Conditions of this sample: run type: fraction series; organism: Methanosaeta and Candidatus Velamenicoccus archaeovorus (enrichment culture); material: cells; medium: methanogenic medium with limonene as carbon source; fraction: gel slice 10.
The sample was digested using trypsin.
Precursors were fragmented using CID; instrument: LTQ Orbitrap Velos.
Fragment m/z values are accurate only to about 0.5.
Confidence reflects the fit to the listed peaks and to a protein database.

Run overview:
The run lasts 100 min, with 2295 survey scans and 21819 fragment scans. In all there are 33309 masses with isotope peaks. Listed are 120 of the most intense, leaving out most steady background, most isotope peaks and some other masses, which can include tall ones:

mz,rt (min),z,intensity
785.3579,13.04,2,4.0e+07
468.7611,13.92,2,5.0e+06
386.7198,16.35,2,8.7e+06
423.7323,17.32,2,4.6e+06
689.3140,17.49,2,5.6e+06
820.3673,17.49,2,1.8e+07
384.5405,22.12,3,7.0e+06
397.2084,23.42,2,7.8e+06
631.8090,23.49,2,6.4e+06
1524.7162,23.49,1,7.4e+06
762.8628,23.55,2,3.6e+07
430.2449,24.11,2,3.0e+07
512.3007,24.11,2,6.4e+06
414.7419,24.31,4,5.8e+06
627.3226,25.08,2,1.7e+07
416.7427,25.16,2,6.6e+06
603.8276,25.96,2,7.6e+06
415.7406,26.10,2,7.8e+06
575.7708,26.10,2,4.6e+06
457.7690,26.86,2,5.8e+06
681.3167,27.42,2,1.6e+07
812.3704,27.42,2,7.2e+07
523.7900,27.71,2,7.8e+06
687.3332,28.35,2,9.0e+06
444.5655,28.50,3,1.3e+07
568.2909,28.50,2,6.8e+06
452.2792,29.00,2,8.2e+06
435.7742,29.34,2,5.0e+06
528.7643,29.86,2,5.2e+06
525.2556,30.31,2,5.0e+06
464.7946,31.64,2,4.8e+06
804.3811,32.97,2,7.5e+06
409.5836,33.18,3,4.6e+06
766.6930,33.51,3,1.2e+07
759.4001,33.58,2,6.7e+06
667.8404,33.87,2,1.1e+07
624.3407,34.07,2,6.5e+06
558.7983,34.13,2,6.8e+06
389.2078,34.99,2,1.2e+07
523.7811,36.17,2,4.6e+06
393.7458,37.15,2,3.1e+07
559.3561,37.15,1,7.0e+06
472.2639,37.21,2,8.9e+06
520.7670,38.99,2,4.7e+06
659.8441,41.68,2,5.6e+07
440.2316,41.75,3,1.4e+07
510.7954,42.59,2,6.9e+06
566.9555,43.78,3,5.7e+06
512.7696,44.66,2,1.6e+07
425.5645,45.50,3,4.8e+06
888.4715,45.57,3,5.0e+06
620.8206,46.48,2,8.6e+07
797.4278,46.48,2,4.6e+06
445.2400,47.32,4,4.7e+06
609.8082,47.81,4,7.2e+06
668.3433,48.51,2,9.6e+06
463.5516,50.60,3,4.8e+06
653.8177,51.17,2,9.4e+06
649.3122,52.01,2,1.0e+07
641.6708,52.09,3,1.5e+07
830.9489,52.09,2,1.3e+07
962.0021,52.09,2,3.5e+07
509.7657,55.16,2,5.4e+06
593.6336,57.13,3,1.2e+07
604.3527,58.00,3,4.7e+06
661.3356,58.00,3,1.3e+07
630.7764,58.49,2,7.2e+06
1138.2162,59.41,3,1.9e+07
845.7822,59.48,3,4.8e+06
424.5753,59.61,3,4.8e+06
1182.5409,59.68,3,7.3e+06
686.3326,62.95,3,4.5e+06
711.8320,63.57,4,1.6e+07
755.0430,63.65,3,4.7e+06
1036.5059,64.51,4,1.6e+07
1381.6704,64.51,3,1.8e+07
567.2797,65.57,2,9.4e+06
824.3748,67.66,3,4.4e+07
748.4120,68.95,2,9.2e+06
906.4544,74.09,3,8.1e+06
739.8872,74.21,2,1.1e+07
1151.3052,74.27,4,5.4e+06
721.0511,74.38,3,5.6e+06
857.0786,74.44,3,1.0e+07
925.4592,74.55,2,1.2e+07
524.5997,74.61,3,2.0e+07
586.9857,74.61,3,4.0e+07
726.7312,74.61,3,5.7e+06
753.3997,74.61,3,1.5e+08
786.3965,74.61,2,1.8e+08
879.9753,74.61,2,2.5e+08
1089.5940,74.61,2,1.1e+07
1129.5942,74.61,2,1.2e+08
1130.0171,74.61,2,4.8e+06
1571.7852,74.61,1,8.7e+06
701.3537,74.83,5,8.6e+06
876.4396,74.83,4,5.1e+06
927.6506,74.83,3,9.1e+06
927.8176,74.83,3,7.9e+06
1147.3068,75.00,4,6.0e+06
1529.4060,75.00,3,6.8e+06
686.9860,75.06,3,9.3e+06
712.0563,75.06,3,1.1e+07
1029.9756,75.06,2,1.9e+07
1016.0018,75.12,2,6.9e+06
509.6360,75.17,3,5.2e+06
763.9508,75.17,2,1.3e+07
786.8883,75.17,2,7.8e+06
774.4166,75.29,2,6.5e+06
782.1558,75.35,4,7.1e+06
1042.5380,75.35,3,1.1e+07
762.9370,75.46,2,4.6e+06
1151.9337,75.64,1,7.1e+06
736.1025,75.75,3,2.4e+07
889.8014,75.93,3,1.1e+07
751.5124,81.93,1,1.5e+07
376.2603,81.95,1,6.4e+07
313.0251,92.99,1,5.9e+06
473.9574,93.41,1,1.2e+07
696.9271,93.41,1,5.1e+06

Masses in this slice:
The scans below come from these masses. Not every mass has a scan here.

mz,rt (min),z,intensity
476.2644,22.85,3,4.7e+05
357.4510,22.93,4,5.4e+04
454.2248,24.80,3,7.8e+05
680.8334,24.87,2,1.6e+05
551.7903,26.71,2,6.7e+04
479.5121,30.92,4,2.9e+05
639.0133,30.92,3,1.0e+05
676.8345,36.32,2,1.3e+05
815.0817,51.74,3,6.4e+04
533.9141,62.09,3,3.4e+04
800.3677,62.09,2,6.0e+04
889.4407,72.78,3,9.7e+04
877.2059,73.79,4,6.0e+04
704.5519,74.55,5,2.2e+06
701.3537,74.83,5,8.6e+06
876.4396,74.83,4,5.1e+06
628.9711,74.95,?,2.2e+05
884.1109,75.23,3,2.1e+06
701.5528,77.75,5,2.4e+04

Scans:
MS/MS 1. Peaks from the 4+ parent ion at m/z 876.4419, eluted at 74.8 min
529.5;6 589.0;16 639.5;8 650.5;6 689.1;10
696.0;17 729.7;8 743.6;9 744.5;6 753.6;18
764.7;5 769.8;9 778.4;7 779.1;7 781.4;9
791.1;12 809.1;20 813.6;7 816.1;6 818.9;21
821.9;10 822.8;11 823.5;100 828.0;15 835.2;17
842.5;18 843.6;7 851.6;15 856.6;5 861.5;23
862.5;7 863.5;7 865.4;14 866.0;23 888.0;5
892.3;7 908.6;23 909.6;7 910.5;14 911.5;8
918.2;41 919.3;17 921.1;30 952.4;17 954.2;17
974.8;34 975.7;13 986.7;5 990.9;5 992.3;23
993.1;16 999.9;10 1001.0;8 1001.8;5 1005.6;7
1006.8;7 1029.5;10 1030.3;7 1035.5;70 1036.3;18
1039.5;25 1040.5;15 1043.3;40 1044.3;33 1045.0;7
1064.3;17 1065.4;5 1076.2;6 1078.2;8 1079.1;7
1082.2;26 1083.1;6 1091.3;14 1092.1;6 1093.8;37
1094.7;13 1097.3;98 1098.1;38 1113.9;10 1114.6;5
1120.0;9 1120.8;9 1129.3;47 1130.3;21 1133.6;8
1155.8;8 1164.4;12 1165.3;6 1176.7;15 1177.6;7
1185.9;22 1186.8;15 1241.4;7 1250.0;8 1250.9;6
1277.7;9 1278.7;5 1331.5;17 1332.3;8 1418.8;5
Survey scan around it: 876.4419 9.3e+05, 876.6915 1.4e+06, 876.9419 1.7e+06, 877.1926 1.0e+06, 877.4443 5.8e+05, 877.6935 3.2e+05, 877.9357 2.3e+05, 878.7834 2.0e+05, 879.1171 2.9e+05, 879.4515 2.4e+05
Ions assigned: 781.4 y6, 910.5 y7 +E, 1039.5 y8 +E, 1277.7 y10 +TH, 639.5 y10++, 861.5 y14++, 918.2 y15++ +L, 974.8 y16++ +I, 1043.3 y17++ +H, 1093.8 y18++ +T, 1129.3 y19++ +A, 1185.9 y20++ +L, 1250.0 y21++ +Q, 1331.5 y22++ +Y, 921.1 y23+++ +V, 1035.5 y26+++ +EDV, 1097.3 y28+++ +GK, 529.5 b5, 743.6 b7 +DV, 842.5 b8 +V, 1005.6 b9 +Y, 1133.6 b10 +Q, 1418.8 b13 +LAT, 778.4 b14++ +H, 835.2 b15++ +I, 999.9 b18++ +LSE, 1064.3 b19++ +E, 1164.4 b21++ +VT, 1176.7 y9 or y20-H2O++, 744.5 b7 isotope, 843.6 b8 isotope, 911.5 y7 isotope, 1040.5 y8 isotope, 1278.7 y10 isotope
Plausible peptides:
1. TLGKEDVVYQLATHILSEEVTHEEMFENLK - high

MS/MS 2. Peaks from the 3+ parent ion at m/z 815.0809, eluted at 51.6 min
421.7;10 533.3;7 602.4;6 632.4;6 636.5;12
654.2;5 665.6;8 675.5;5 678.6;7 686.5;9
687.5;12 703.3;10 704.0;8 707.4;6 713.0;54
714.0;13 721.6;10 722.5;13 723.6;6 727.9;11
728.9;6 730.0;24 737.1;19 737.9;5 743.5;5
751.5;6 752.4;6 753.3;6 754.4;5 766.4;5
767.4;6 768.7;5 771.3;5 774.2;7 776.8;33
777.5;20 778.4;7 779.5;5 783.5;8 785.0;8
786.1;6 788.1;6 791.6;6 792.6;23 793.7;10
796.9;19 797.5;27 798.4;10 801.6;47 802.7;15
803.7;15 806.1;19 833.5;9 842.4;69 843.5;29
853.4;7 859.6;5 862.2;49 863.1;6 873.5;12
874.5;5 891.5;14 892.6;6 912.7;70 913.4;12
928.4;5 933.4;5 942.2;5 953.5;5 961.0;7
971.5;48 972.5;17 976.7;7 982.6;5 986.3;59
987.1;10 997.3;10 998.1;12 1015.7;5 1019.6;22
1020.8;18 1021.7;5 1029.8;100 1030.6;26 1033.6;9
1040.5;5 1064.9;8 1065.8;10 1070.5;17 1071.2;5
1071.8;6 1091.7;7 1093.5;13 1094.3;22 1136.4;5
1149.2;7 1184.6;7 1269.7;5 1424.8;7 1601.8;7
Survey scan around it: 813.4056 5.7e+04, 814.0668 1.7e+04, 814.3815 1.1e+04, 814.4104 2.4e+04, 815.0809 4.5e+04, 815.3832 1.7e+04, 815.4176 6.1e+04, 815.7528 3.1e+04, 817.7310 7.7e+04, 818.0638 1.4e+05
Ions assigned: 533.3 y5, 632.4 y6 +V, 842.4 y8 +PI, 421.7 y8++, 971.5 y9 +E, 1070.5 y10 +V, 1424.8 y14, 713.0 y14++, 776.8 y15++ +K, 833.5 y16++ +L, 862.2 y17++ +G, 912.7 y18++ +T, 986.3 y19++ +F, 1029.8 y20++ +S, 1093.5 y22++ +GA, 891.5 b10, 1019.6 b11 +K, 687.5 b15++, 737.1 b16++ +V, 1601.8 b17 +E, 801.6 b17++, 1091.7 b23++, 953.5 y9-H2O, 703.3 b8-H2O, 873.5 b10-H2O, 727.9 b16-H2O++, 792.6 b17-H2O++, 843.5 y8 isotope, 874.5 b10-H2O isotope, 892.6 b10 isotope, 972.5 y9 isotope, 1020.8 b11 isotope
Plausible peptides:
1. AGEGASFTGLKPAGEVEPIVAEADK - high

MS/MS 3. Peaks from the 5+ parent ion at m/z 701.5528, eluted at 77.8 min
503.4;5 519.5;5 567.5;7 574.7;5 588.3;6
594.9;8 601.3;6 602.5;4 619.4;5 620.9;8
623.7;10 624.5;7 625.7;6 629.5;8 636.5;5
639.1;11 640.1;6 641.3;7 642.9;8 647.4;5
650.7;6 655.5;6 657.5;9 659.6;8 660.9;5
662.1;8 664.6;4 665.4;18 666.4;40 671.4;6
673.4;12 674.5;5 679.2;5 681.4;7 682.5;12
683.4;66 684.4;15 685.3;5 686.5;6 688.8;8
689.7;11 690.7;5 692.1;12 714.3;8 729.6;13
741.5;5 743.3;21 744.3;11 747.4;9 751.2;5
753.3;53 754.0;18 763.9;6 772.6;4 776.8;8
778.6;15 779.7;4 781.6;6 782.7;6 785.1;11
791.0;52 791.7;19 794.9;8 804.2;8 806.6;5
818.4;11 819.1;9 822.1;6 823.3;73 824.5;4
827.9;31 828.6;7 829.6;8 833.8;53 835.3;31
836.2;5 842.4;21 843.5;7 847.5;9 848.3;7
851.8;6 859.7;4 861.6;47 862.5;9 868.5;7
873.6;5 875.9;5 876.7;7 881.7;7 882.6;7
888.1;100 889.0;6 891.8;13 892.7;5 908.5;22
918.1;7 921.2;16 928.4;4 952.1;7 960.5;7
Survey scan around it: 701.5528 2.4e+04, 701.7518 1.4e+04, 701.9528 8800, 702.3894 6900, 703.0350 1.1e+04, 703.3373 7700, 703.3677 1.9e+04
Ions assigned: 861.6 y14++, 791.0 y20+++, 833.8 y21+++ +Q, 888.1 y22+++ +Y, 743.3 b7, 842.4 b8 +V, 659.6 b12++, 778.6 b14++ +TH, 835.3 b15++ +I, 891.8 b16++ +L, 753.3 y19+++ or y12++, 744.3 b7 isotope, 843.5 b8 isotope
Plausible peptides:
1. TLGKEDVVYQLATHILSEEVTHEEMFENLK as its M+1 isotope - medium
2. TLGKEDVVYQLATHILSEEVTHEEMFEN[Deamidated]LK - very low
3. TLGKEDVVYQ[Deamidated]LATHILSEEVTHEEMFENLK - very low

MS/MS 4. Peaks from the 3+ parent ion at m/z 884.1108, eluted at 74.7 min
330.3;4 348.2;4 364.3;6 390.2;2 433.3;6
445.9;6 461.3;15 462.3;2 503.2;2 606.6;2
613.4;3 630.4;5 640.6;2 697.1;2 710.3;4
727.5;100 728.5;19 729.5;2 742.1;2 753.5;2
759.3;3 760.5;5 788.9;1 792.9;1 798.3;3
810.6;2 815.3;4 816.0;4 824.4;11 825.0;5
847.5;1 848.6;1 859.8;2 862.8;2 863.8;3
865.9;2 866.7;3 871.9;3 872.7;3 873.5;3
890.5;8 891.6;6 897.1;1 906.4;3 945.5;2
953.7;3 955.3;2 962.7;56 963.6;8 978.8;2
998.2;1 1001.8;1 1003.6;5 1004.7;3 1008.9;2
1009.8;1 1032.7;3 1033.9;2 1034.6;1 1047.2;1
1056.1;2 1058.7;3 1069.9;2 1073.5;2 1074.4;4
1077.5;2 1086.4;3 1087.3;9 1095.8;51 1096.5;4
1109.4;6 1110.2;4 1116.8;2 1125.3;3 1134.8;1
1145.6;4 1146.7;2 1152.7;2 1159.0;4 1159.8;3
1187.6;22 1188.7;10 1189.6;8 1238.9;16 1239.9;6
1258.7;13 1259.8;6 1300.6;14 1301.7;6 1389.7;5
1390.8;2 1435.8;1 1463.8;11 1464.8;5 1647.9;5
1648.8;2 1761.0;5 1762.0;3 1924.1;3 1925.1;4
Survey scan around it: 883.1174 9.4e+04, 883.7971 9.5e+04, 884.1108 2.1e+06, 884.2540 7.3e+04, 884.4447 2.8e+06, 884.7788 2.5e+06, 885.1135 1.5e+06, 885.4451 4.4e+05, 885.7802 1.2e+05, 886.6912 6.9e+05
Ions assigned: 630.4 y5, 727.5 y6 +P, 364.3 y6++, 890.5 y7 +Y, 445.9 y7++, 1095.8 y19++, 348.2 b3 +LSF, 461.3 b4 +I, 760.5 b7 +PSD, 1032.7 b10 +SGQ, 1145.6 b11 +L, 1258.7 b12 +I, 1389.7 b13 +M, 1647.9 b15 +EE, 824.4 b15++, 1761.0 b16 +L, 1924.1 b17 +Y, 962.7 b17++, 1125.3 b20++ +PNN, 1238.9 b22++ +QV, 613.4 y5-NH3, 710.3 y6-NH3, 873.5 y7-NH3, 330.3 b3-H2O, 953.7 b17-H2O++, 462.3 b4 isotope, 728.5 y6 isotope, 891.6 y7 isotope, 1033.9 b10 isotope, 1146.7 b11 isotope, 1259.8 b12 isotope, 1390.8 b13 isotope, 1648.8 b15 isotope, 1762.0 b16 isotope, 1925.1 b17 isotope
Plausible peptides:
1. LSFIPSDSGQLIMEELYPNNQVR - high

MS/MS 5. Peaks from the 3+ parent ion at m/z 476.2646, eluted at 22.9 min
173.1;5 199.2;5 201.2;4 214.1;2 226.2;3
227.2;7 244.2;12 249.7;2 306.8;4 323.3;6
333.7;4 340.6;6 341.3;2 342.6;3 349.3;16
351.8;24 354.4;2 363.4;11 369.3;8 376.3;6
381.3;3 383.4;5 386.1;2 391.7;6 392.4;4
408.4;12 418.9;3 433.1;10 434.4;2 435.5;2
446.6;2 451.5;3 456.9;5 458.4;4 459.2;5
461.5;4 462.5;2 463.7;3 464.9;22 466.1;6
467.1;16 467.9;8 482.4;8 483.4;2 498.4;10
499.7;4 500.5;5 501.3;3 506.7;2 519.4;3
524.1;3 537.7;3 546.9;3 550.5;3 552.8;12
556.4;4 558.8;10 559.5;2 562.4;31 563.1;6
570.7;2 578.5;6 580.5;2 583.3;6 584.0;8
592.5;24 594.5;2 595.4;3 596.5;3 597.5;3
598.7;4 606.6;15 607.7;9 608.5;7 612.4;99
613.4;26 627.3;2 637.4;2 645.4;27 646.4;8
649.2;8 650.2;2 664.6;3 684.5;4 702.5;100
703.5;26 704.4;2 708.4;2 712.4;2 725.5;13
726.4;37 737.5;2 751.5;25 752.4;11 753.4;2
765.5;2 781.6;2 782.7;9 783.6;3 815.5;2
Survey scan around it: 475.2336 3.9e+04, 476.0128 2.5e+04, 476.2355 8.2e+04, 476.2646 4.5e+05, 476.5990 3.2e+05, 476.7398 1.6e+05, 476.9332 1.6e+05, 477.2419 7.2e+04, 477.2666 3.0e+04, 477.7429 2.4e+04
Ions assigned: 244.2 y2 +PK, 381.3 y3 +H, 482.4 y4 +T, 645.4 y5 +Y, 702.5 y6 +G, 351.8 y6++, 815.5 y7 +I, 408.4 y7++, 369.3 b3 +RVL, 498.4 b4 +E, 612.4 b5 +N, 725.5 b6 +I, 782.7 b7 +G, 592.5 b10++ +YTH, 341.3 a3, 363.4 b6++ or y3-H2O, 483.4 y4 isotope, 613.4 b5 isotope, 646.4 y5 isotope, 703.5 y6 isotope, 783.6 b7 isotope
Plausible peptides:
1. RVLENIGYTHPK - high

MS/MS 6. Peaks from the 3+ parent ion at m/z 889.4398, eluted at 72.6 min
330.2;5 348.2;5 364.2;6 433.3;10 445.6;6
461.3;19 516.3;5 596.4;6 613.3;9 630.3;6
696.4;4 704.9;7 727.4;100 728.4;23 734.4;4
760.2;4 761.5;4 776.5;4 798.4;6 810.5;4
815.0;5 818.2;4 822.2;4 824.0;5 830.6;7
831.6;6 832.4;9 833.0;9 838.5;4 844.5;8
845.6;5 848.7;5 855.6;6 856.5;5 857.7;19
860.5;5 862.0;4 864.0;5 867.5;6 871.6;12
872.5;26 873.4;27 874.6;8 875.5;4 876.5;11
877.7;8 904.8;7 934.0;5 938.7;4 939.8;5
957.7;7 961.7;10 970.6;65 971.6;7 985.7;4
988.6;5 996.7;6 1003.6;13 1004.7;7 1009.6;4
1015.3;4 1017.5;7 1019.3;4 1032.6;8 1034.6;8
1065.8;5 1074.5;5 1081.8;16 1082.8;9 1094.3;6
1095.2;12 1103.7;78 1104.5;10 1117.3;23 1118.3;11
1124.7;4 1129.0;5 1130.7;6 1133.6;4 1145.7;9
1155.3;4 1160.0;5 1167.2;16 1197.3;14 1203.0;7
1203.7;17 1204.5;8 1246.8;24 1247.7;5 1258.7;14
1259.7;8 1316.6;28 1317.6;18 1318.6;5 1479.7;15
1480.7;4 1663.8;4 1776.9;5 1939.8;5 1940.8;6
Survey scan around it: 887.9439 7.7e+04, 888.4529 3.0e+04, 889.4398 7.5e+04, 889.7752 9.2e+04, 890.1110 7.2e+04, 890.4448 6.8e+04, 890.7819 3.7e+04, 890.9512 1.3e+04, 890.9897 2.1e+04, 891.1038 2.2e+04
Against scan 4, this peptide measures about 15.99 Da heavier. Shared peaks include scan 4's b3, b4, b10, b11, b12, y5, y6 and y6++. Moved by the same mass, divided by the ion's charge: that scan's b15 to 1663.8, b15++ to 832.4, b16 to 1776.9, b17 to 1939.8, b17++ to 970.6.
Ions assigned: 516.3 y4, 630.3 y5 +N, 727.4 y6 +P, 364.2 y6++, 1003.6 y8 +LY, 704.9 y11++ +M[Oxidation]EE, 761.5 y12++ +I, 1103.7 y19++, 348.2 b3 +LSF, 461.3 b4 +I, 1032.6 b10, 1145.7 b11 +L, 1258.7 b12 +I, 1663.8 b15 +M[Oxidation]EE, 832.4 b15++, 1776.9 b16 +L, 1939.8 b17 +Y, 970.6 b17++, 1197.3 b21++, 1246.8 b22++ +V, 613.3 y5-NH3, 872.5 y7-H2O, 330.2 b3-H2O, 961.7 b17-H2O++, 433.3 a4, 876.5 a9, 728.4 y6 isotope, 1004.7 y8 isotope, 1259.7 b12 isotope, 1940.8 b17 isotope
Plausible peptides:
1. LSFIPSDSGQLIM[Oxidation]EELYPNNQVR - high

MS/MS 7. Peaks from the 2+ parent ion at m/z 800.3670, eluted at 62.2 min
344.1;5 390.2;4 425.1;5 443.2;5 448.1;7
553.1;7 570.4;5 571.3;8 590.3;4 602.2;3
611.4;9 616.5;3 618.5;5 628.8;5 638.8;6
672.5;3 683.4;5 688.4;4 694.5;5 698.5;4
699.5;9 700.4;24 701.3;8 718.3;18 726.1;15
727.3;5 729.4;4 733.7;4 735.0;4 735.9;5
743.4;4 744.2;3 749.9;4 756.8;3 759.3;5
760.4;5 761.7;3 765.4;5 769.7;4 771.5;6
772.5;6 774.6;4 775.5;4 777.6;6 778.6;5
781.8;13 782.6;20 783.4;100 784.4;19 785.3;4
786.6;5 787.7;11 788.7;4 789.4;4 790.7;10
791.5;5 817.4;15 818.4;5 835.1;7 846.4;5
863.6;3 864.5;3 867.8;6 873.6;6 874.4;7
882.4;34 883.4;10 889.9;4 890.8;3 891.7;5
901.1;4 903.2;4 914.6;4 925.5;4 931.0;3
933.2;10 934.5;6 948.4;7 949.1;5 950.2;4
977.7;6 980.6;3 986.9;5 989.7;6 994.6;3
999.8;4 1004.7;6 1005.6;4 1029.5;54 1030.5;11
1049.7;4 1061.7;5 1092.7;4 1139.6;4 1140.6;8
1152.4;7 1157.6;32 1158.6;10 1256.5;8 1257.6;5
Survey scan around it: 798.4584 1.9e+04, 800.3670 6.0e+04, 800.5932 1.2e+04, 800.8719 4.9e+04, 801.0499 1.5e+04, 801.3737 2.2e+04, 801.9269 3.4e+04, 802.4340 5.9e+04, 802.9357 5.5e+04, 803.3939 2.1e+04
Ions assigned: 611.4 y5, 726.1 y6 +D, 783.4 y7 +G, 882.4 y8 +V, 1029.5 y9 +F, 1157.6 y10 +Q, 1256.5 y11 +V, 344.1 b3 +EDV, 443.2 b4 +V, 571.3 b5 +Q, 718.3 b6 +F, 817.4 b7 +V, 874.4 b8 +G, 1139.6 y10-H2O, 425.1 b4-H2O, 700.4 b6-H2O, 727.3 y6 isotope, 784.4 y7 isotope, 818.4 b7 isotope, 883.4 y8 isotope, 1030.5 y9 isotope, 1158.6 y10 isotope, 1257.6 y11 isotope
Plausible peptides:
1. EDVVQFVGDYTDGR - high

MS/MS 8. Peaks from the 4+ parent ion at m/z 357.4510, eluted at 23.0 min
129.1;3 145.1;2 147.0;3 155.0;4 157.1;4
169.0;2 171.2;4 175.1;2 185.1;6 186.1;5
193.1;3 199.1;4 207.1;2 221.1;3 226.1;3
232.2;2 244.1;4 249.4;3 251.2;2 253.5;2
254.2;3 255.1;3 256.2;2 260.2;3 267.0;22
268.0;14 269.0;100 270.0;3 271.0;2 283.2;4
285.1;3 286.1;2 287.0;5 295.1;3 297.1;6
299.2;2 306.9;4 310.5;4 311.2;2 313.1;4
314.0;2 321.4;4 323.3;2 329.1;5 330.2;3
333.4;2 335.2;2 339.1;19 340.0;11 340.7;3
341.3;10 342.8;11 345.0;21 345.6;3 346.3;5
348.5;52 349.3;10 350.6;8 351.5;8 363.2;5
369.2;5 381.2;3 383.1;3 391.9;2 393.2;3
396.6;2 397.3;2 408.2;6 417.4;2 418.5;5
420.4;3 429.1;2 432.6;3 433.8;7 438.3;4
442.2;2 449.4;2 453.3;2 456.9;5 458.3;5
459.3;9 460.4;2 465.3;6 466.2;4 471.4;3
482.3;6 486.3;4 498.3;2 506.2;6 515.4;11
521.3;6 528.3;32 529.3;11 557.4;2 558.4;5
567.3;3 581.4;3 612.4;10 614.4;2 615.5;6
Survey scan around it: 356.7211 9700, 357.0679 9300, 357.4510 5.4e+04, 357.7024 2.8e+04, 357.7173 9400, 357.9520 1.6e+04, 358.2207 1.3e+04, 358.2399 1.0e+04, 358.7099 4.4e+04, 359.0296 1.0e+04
Ions assigned: nothing assigned
Plausible peptides: not identified

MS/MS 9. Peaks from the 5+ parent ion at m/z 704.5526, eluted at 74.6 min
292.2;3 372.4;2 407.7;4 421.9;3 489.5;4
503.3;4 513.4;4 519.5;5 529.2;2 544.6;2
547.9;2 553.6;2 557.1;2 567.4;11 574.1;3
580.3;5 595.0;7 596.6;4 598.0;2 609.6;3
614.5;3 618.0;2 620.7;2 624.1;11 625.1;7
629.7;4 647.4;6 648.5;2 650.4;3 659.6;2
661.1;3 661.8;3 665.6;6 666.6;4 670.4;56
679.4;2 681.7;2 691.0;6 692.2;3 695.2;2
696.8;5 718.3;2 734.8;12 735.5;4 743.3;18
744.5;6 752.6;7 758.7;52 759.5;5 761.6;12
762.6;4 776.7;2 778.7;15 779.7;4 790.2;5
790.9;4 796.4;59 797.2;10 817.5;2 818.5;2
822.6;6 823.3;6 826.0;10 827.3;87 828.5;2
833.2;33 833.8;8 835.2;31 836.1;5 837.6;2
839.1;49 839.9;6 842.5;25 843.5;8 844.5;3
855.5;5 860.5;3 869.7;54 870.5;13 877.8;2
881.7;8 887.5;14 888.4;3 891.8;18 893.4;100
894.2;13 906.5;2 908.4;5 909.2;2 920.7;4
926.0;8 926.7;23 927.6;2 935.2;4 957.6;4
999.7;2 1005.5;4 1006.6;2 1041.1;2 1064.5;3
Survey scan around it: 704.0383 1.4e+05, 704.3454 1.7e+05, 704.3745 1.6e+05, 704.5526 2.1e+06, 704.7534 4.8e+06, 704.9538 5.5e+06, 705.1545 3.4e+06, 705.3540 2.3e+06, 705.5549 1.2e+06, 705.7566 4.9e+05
Compared with scan 1, the neutral mass is about 15.99 Da heavier. Recurring here: that scan's b5, b7, b8, b9, b14++ and b15++. Moved by the same mass, divided by the ion's charge: that scan's y14++ to 869.7.
Ions assigned: 761.6 y12++, 869.7 y14++ +SE, 734.8 y18+++, 758.7 y19+++ +A, 796.4 y20+++ +L, 839.1 y21+++ +Q, 893.4 y22+++ +Y, 529.2 b5, 743.3 b7 +DV, 842.5 b8 +V, 1005.5 b9 +Y, 567.4 b10++ +Q, 778.7 b14++, 835.2 b15++ +I, 891.8 b16++ +L, 624.1 b11++ or b17+++, 826.0 y13++ or b15-H2O++, 926.0 y15++ or b17-H2O++, 744.5 b7 isotope, 843.5 b8 isotope, 1006.6 b9 isotope
Plausible peptides:
1. TLGKEDVVYQLATHILSEEVTHEEM[Oxidation]FENLK - high

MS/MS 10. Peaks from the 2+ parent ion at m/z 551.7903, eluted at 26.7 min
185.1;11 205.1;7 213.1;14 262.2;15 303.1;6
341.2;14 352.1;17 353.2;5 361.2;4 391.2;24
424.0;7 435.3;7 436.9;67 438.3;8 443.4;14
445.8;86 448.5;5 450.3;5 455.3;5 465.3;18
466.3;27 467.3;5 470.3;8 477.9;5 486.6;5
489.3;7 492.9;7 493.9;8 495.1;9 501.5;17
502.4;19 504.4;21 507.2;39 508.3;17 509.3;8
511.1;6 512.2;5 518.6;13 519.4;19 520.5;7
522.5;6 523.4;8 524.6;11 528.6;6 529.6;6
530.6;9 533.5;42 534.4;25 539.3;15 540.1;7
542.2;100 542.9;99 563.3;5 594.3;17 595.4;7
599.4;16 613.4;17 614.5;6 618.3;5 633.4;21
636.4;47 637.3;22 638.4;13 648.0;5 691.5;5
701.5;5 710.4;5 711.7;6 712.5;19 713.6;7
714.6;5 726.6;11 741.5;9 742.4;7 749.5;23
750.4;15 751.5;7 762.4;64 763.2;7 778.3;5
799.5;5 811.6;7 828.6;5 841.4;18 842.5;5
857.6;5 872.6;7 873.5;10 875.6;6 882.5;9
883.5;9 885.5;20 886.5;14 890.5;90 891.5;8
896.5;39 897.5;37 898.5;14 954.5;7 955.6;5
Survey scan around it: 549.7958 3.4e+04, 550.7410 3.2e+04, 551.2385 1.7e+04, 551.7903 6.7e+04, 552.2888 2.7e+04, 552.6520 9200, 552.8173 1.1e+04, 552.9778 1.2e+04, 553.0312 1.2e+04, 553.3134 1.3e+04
Ions assigned: 262.2 y2 +SR, 391.2 y3 +E, 504.4 y4 +L, 633.4 y5 +E, 762.4 y6 +E, 890.5 y7 +Q, 445.8 y7++, 502.4 y8++ +I, 213.1 b2 +VI, 341.2 b3 +Q, 470.3 b4 +E, 599.4 b5 +E, 712.5 b6 +L, 841.4 b7 +E, 873.5 y7-NH3, 185.1 a2, 542.9 precursor-H2O++, 713.6 b6 isotope, 763.2 y6 isotope, 842.5 b7 isotope, 891.5 y7 isotope
Plausible peptides:
1. VIQEELESR - high

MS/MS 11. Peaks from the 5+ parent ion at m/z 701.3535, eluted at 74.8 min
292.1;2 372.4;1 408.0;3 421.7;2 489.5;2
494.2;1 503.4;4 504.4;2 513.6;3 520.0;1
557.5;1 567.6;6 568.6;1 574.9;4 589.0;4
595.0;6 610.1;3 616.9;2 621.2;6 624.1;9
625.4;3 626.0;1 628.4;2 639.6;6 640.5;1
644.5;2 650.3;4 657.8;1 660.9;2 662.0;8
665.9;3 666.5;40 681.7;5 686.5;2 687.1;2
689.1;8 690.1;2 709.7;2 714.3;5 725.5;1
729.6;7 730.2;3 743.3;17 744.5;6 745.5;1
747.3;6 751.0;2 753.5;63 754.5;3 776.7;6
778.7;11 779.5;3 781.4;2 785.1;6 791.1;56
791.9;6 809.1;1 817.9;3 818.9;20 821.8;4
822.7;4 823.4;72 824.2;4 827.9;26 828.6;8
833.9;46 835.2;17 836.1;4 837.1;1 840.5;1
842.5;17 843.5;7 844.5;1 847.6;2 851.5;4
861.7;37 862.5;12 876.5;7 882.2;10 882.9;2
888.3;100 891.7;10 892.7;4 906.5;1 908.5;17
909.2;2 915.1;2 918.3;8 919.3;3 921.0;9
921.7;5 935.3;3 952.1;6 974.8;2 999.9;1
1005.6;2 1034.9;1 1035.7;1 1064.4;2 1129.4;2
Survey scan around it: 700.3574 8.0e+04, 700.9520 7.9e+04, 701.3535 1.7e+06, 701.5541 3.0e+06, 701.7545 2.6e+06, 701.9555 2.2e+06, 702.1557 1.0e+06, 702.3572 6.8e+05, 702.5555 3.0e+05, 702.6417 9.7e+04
The same neutral mass as scan 1, in a different charge state and at about the same time. The peaks in common include that scan's b7, b8, b14++, b15++, y6, y14++ and y23+++.
Ions assigned: 650.3 y5, 781.4 y6 +M, 861.7 y14++, 791.1 y20+++, 833.9 y21+++ +Q, 921.0 y23+++ +VY, 743.3 b7, 842.5 b8 +V, 778.7 b14++, 835.2 b15++ +I, 891.7 b16++ +L, 908.5 b24+++, 624.1 b11++ or b17+++, 753.5 y12++ or y19+++, 744.5 b7 isotope, 843.5 b8 isotope
Plausible peptides:
1. TLGKEDVVYQLATHILSEEVTHEEMFENLK - high

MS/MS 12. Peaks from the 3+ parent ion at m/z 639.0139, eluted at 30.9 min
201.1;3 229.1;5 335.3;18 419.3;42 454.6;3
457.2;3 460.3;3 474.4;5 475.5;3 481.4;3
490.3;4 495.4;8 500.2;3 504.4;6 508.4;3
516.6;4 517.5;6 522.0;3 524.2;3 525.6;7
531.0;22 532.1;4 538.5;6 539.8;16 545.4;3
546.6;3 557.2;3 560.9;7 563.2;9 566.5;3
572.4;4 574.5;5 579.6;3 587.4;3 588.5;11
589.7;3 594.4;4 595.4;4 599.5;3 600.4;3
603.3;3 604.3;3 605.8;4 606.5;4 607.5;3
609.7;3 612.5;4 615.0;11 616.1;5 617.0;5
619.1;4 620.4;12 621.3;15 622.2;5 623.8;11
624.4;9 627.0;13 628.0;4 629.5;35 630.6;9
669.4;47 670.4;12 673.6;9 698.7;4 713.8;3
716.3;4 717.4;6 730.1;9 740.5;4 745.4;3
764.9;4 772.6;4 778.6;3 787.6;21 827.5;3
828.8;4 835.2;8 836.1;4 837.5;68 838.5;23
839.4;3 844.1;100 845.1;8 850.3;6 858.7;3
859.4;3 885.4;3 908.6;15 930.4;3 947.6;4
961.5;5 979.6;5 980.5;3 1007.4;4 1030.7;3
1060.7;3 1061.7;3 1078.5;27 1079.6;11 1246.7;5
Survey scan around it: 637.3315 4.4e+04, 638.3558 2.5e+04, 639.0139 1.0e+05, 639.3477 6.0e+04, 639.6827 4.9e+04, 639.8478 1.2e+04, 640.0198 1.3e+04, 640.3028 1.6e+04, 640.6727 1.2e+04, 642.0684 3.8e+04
Ions assigned: 572.4 y5, 669.4 y6 +P, 335.3 y6++, 740.5 y7 +A, 837.5 y8 +P, 419.3 y8++, 673.6 y13++, 730.1 y14++ +L, 787.6 y15++ +D, 844.1 y16++ +L, 563.2 y16+++, 229.1 b2 +VE, 457.2 b4 +LD, 1007.4 b9, 1078.5 b10 +A, 539.8 b10++, 588.5 b11++ +P, 1246.7 b12 +A, 623.8 b12++, 835.2 y16-H2O++, 531.0 b10-H2O++, 615.0 b12-H2O++, 908.6 y9 or y17++, 670.4 y6 isotope, 838.5 y8 isotope, 1079.6 b10 isotope
Plausible peptides:
1. VELDLAHQTAPAPAEKPK - high

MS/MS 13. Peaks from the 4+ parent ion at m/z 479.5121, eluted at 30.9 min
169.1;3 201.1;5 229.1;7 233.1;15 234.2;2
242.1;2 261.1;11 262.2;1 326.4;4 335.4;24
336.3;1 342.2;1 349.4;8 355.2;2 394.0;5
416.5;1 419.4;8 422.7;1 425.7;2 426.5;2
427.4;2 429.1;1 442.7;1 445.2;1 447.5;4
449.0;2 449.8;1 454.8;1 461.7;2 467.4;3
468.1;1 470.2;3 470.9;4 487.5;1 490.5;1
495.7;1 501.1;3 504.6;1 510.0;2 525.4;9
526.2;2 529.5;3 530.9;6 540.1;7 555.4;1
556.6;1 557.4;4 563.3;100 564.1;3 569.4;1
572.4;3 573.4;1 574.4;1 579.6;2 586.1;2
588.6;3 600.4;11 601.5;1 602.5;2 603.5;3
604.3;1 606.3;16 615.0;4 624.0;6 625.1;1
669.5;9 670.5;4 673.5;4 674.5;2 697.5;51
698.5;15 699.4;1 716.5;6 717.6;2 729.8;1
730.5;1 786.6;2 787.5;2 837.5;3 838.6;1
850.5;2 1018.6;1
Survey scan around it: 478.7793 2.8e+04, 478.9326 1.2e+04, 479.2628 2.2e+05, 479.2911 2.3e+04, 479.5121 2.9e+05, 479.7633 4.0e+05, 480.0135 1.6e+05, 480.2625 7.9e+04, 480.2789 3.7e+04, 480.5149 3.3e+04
The same neutral mass as scan 12, at another charge and at about the same time. Shared peaks include that scan's b12++, y5, y6, y6++, y8, y8++, y13++ and y16+++.
Ions assigned: 572.4 y5, 669.5 y6 +P, 335.4 y6++, 837.5 y8 +PA, 419.4 y8++, 673.5 y13++, 525.4 y15+++ +DL, 563.3 y16+++ +L, 606.3 y17+++ +E, 229.1 b2 +VE, 540.1 b10++, 588.6 b11++ +P, 624.0 b12++ +A, 201.1 a2, 600.4 y17-H2O+++ or y17-NH3+++, 573.4 y5 isotope, 670.5 y6 isotope, 838.6 y8 isotope
Plausible peptides:
1. VELDLAHQTAPAPAEKPK - high

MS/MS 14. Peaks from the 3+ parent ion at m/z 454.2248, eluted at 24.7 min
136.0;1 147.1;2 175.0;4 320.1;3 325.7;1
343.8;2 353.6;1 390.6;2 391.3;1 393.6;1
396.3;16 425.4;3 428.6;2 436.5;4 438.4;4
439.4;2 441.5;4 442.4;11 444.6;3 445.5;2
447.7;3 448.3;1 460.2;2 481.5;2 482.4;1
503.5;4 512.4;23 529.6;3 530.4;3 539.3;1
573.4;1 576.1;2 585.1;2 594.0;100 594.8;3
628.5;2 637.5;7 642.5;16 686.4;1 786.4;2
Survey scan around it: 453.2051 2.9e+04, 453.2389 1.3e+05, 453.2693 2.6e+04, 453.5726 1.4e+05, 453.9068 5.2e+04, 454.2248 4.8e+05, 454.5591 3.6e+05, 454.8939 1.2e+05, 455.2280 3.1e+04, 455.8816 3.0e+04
Ions assigned: 447.7 y7++, 512.4 y8++ +E, 396.3 y9+++ +Y, 637.5 y10++ +S, 320.1 b3-H2O, 594.0 y9++ or b10++
Plausible peptides:
1. SSYENLQNHIR - high

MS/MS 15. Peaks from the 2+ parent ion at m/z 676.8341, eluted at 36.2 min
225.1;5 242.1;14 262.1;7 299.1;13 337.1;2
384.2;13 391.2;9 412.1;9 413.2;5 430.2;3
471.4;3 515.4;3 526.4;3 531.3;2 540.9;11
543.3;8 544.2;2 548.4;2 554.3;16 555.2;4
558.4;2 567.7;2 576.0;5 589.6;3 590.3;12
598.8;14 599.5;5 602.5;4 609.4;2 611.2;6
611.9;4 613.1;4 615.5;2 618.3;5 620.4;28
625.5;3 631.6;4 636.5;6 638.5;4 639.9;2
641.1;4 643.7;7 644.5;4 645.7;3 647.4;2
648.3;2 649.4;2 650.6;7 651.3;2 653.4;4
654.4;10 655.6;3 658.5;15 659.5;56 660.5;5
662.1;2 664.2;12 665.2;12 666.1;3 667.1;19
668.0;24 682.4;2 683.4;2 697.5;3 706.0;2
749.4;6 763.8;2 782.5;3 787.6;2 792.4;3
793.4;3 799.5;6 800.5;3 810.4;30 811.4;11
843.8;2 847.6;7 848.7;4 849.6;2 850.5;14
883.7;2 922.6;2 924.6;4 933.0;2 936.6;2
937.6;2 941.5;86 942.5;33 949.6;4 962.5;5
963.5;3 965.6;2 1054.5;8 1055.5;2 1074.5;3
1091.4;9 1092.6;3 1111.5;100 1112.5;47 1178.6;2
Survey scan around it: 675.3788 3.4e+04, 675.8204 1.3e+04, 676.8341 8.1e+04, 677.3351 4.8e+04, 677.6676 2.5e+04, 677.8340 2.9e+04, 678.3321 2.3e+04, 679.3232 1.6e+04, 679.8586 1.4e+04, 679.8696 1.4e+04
Ions assigned: 262.1 y2 +SR, 391.2 y3 +E, 554.3 y4 +Y, 682.4 y5 +Q, 810.4 y6 +Q, 941.5 y7 +M, 1054.5 y8 +I, 1111.5 y9 +G, 620.4 y10++ +Q, 242.1 b2 +IQ, 299.1 b3 +G, 412.1 b4 +I, 543.3 b5 +M, 799.5 b7 +QQ, 962.5 b8 +Y, 1091.4 b9 +E, 1178.6 b10 +S, 664.2 y5-H2O, 665.2 y5-NH3, 792.4 y6-H2O, 225.1 b2-NH3, 654.4 b6-NH3, 1074.5 b9-NH3, 384.2 a4, 668.0 precursor-H2O++, 544.2 b5 isotope, 555.2 y4 isotope, 666.1 y5-NH3 isotope, 800.5 b7 isotope, 811.4 y6 isotope, 942.5 y7 isotope, 963.5 b8 isotope, 1055.5 y8 isotope, 1092.6 b9 isotope, 1112.5 y9 isotope
Plausible peptides:
1. IQGIMQQYESR - high

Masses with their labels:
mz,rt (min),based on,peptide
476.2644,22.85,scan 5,RVLENIGYTHPK
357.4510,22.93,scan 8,unassigned
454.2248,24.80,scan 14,SSYENLQNHIR
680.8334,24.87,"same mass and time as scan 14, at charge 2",SSYENLQNHIR
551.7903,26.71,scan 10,VIQEELESR
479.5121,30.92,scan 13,VELDLAHQTAPAPAEKPK
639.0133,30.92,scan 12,VELDLAHQTAPAPAEKPK
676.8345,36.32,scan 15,IQGIMQQYESR
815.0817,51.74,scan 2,AGEGASFTGLKPAGEVEPIVAEADK
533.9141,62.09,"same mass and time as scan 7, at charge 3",EDVVQFVGDYTDGR
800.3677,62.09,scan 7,EDVVQFVGDYTDGR
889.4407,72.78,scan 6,LSFIPSDSGQLIM[Oxidation]EELYPNNQVR
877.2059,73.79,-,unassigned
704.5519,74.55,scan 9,TLGKEDVVYQLATHILSEEVTHEEM[Oxidation]FENLK
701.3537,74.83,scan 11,TLGKEDVVYQLATHILSEEVTHEEMFENLK
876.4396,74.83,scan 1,TLGKEDVVYQLATHILSEEVTHEEMFENLK
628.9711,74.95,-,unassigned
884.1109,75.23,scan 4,LSFIPSDSGQLIMEELYPNNQVR
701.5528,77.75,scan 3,TLGKEDVVYQLATHILSEEVTHEEMFENLK as its M+1 isotope (modification uncertain)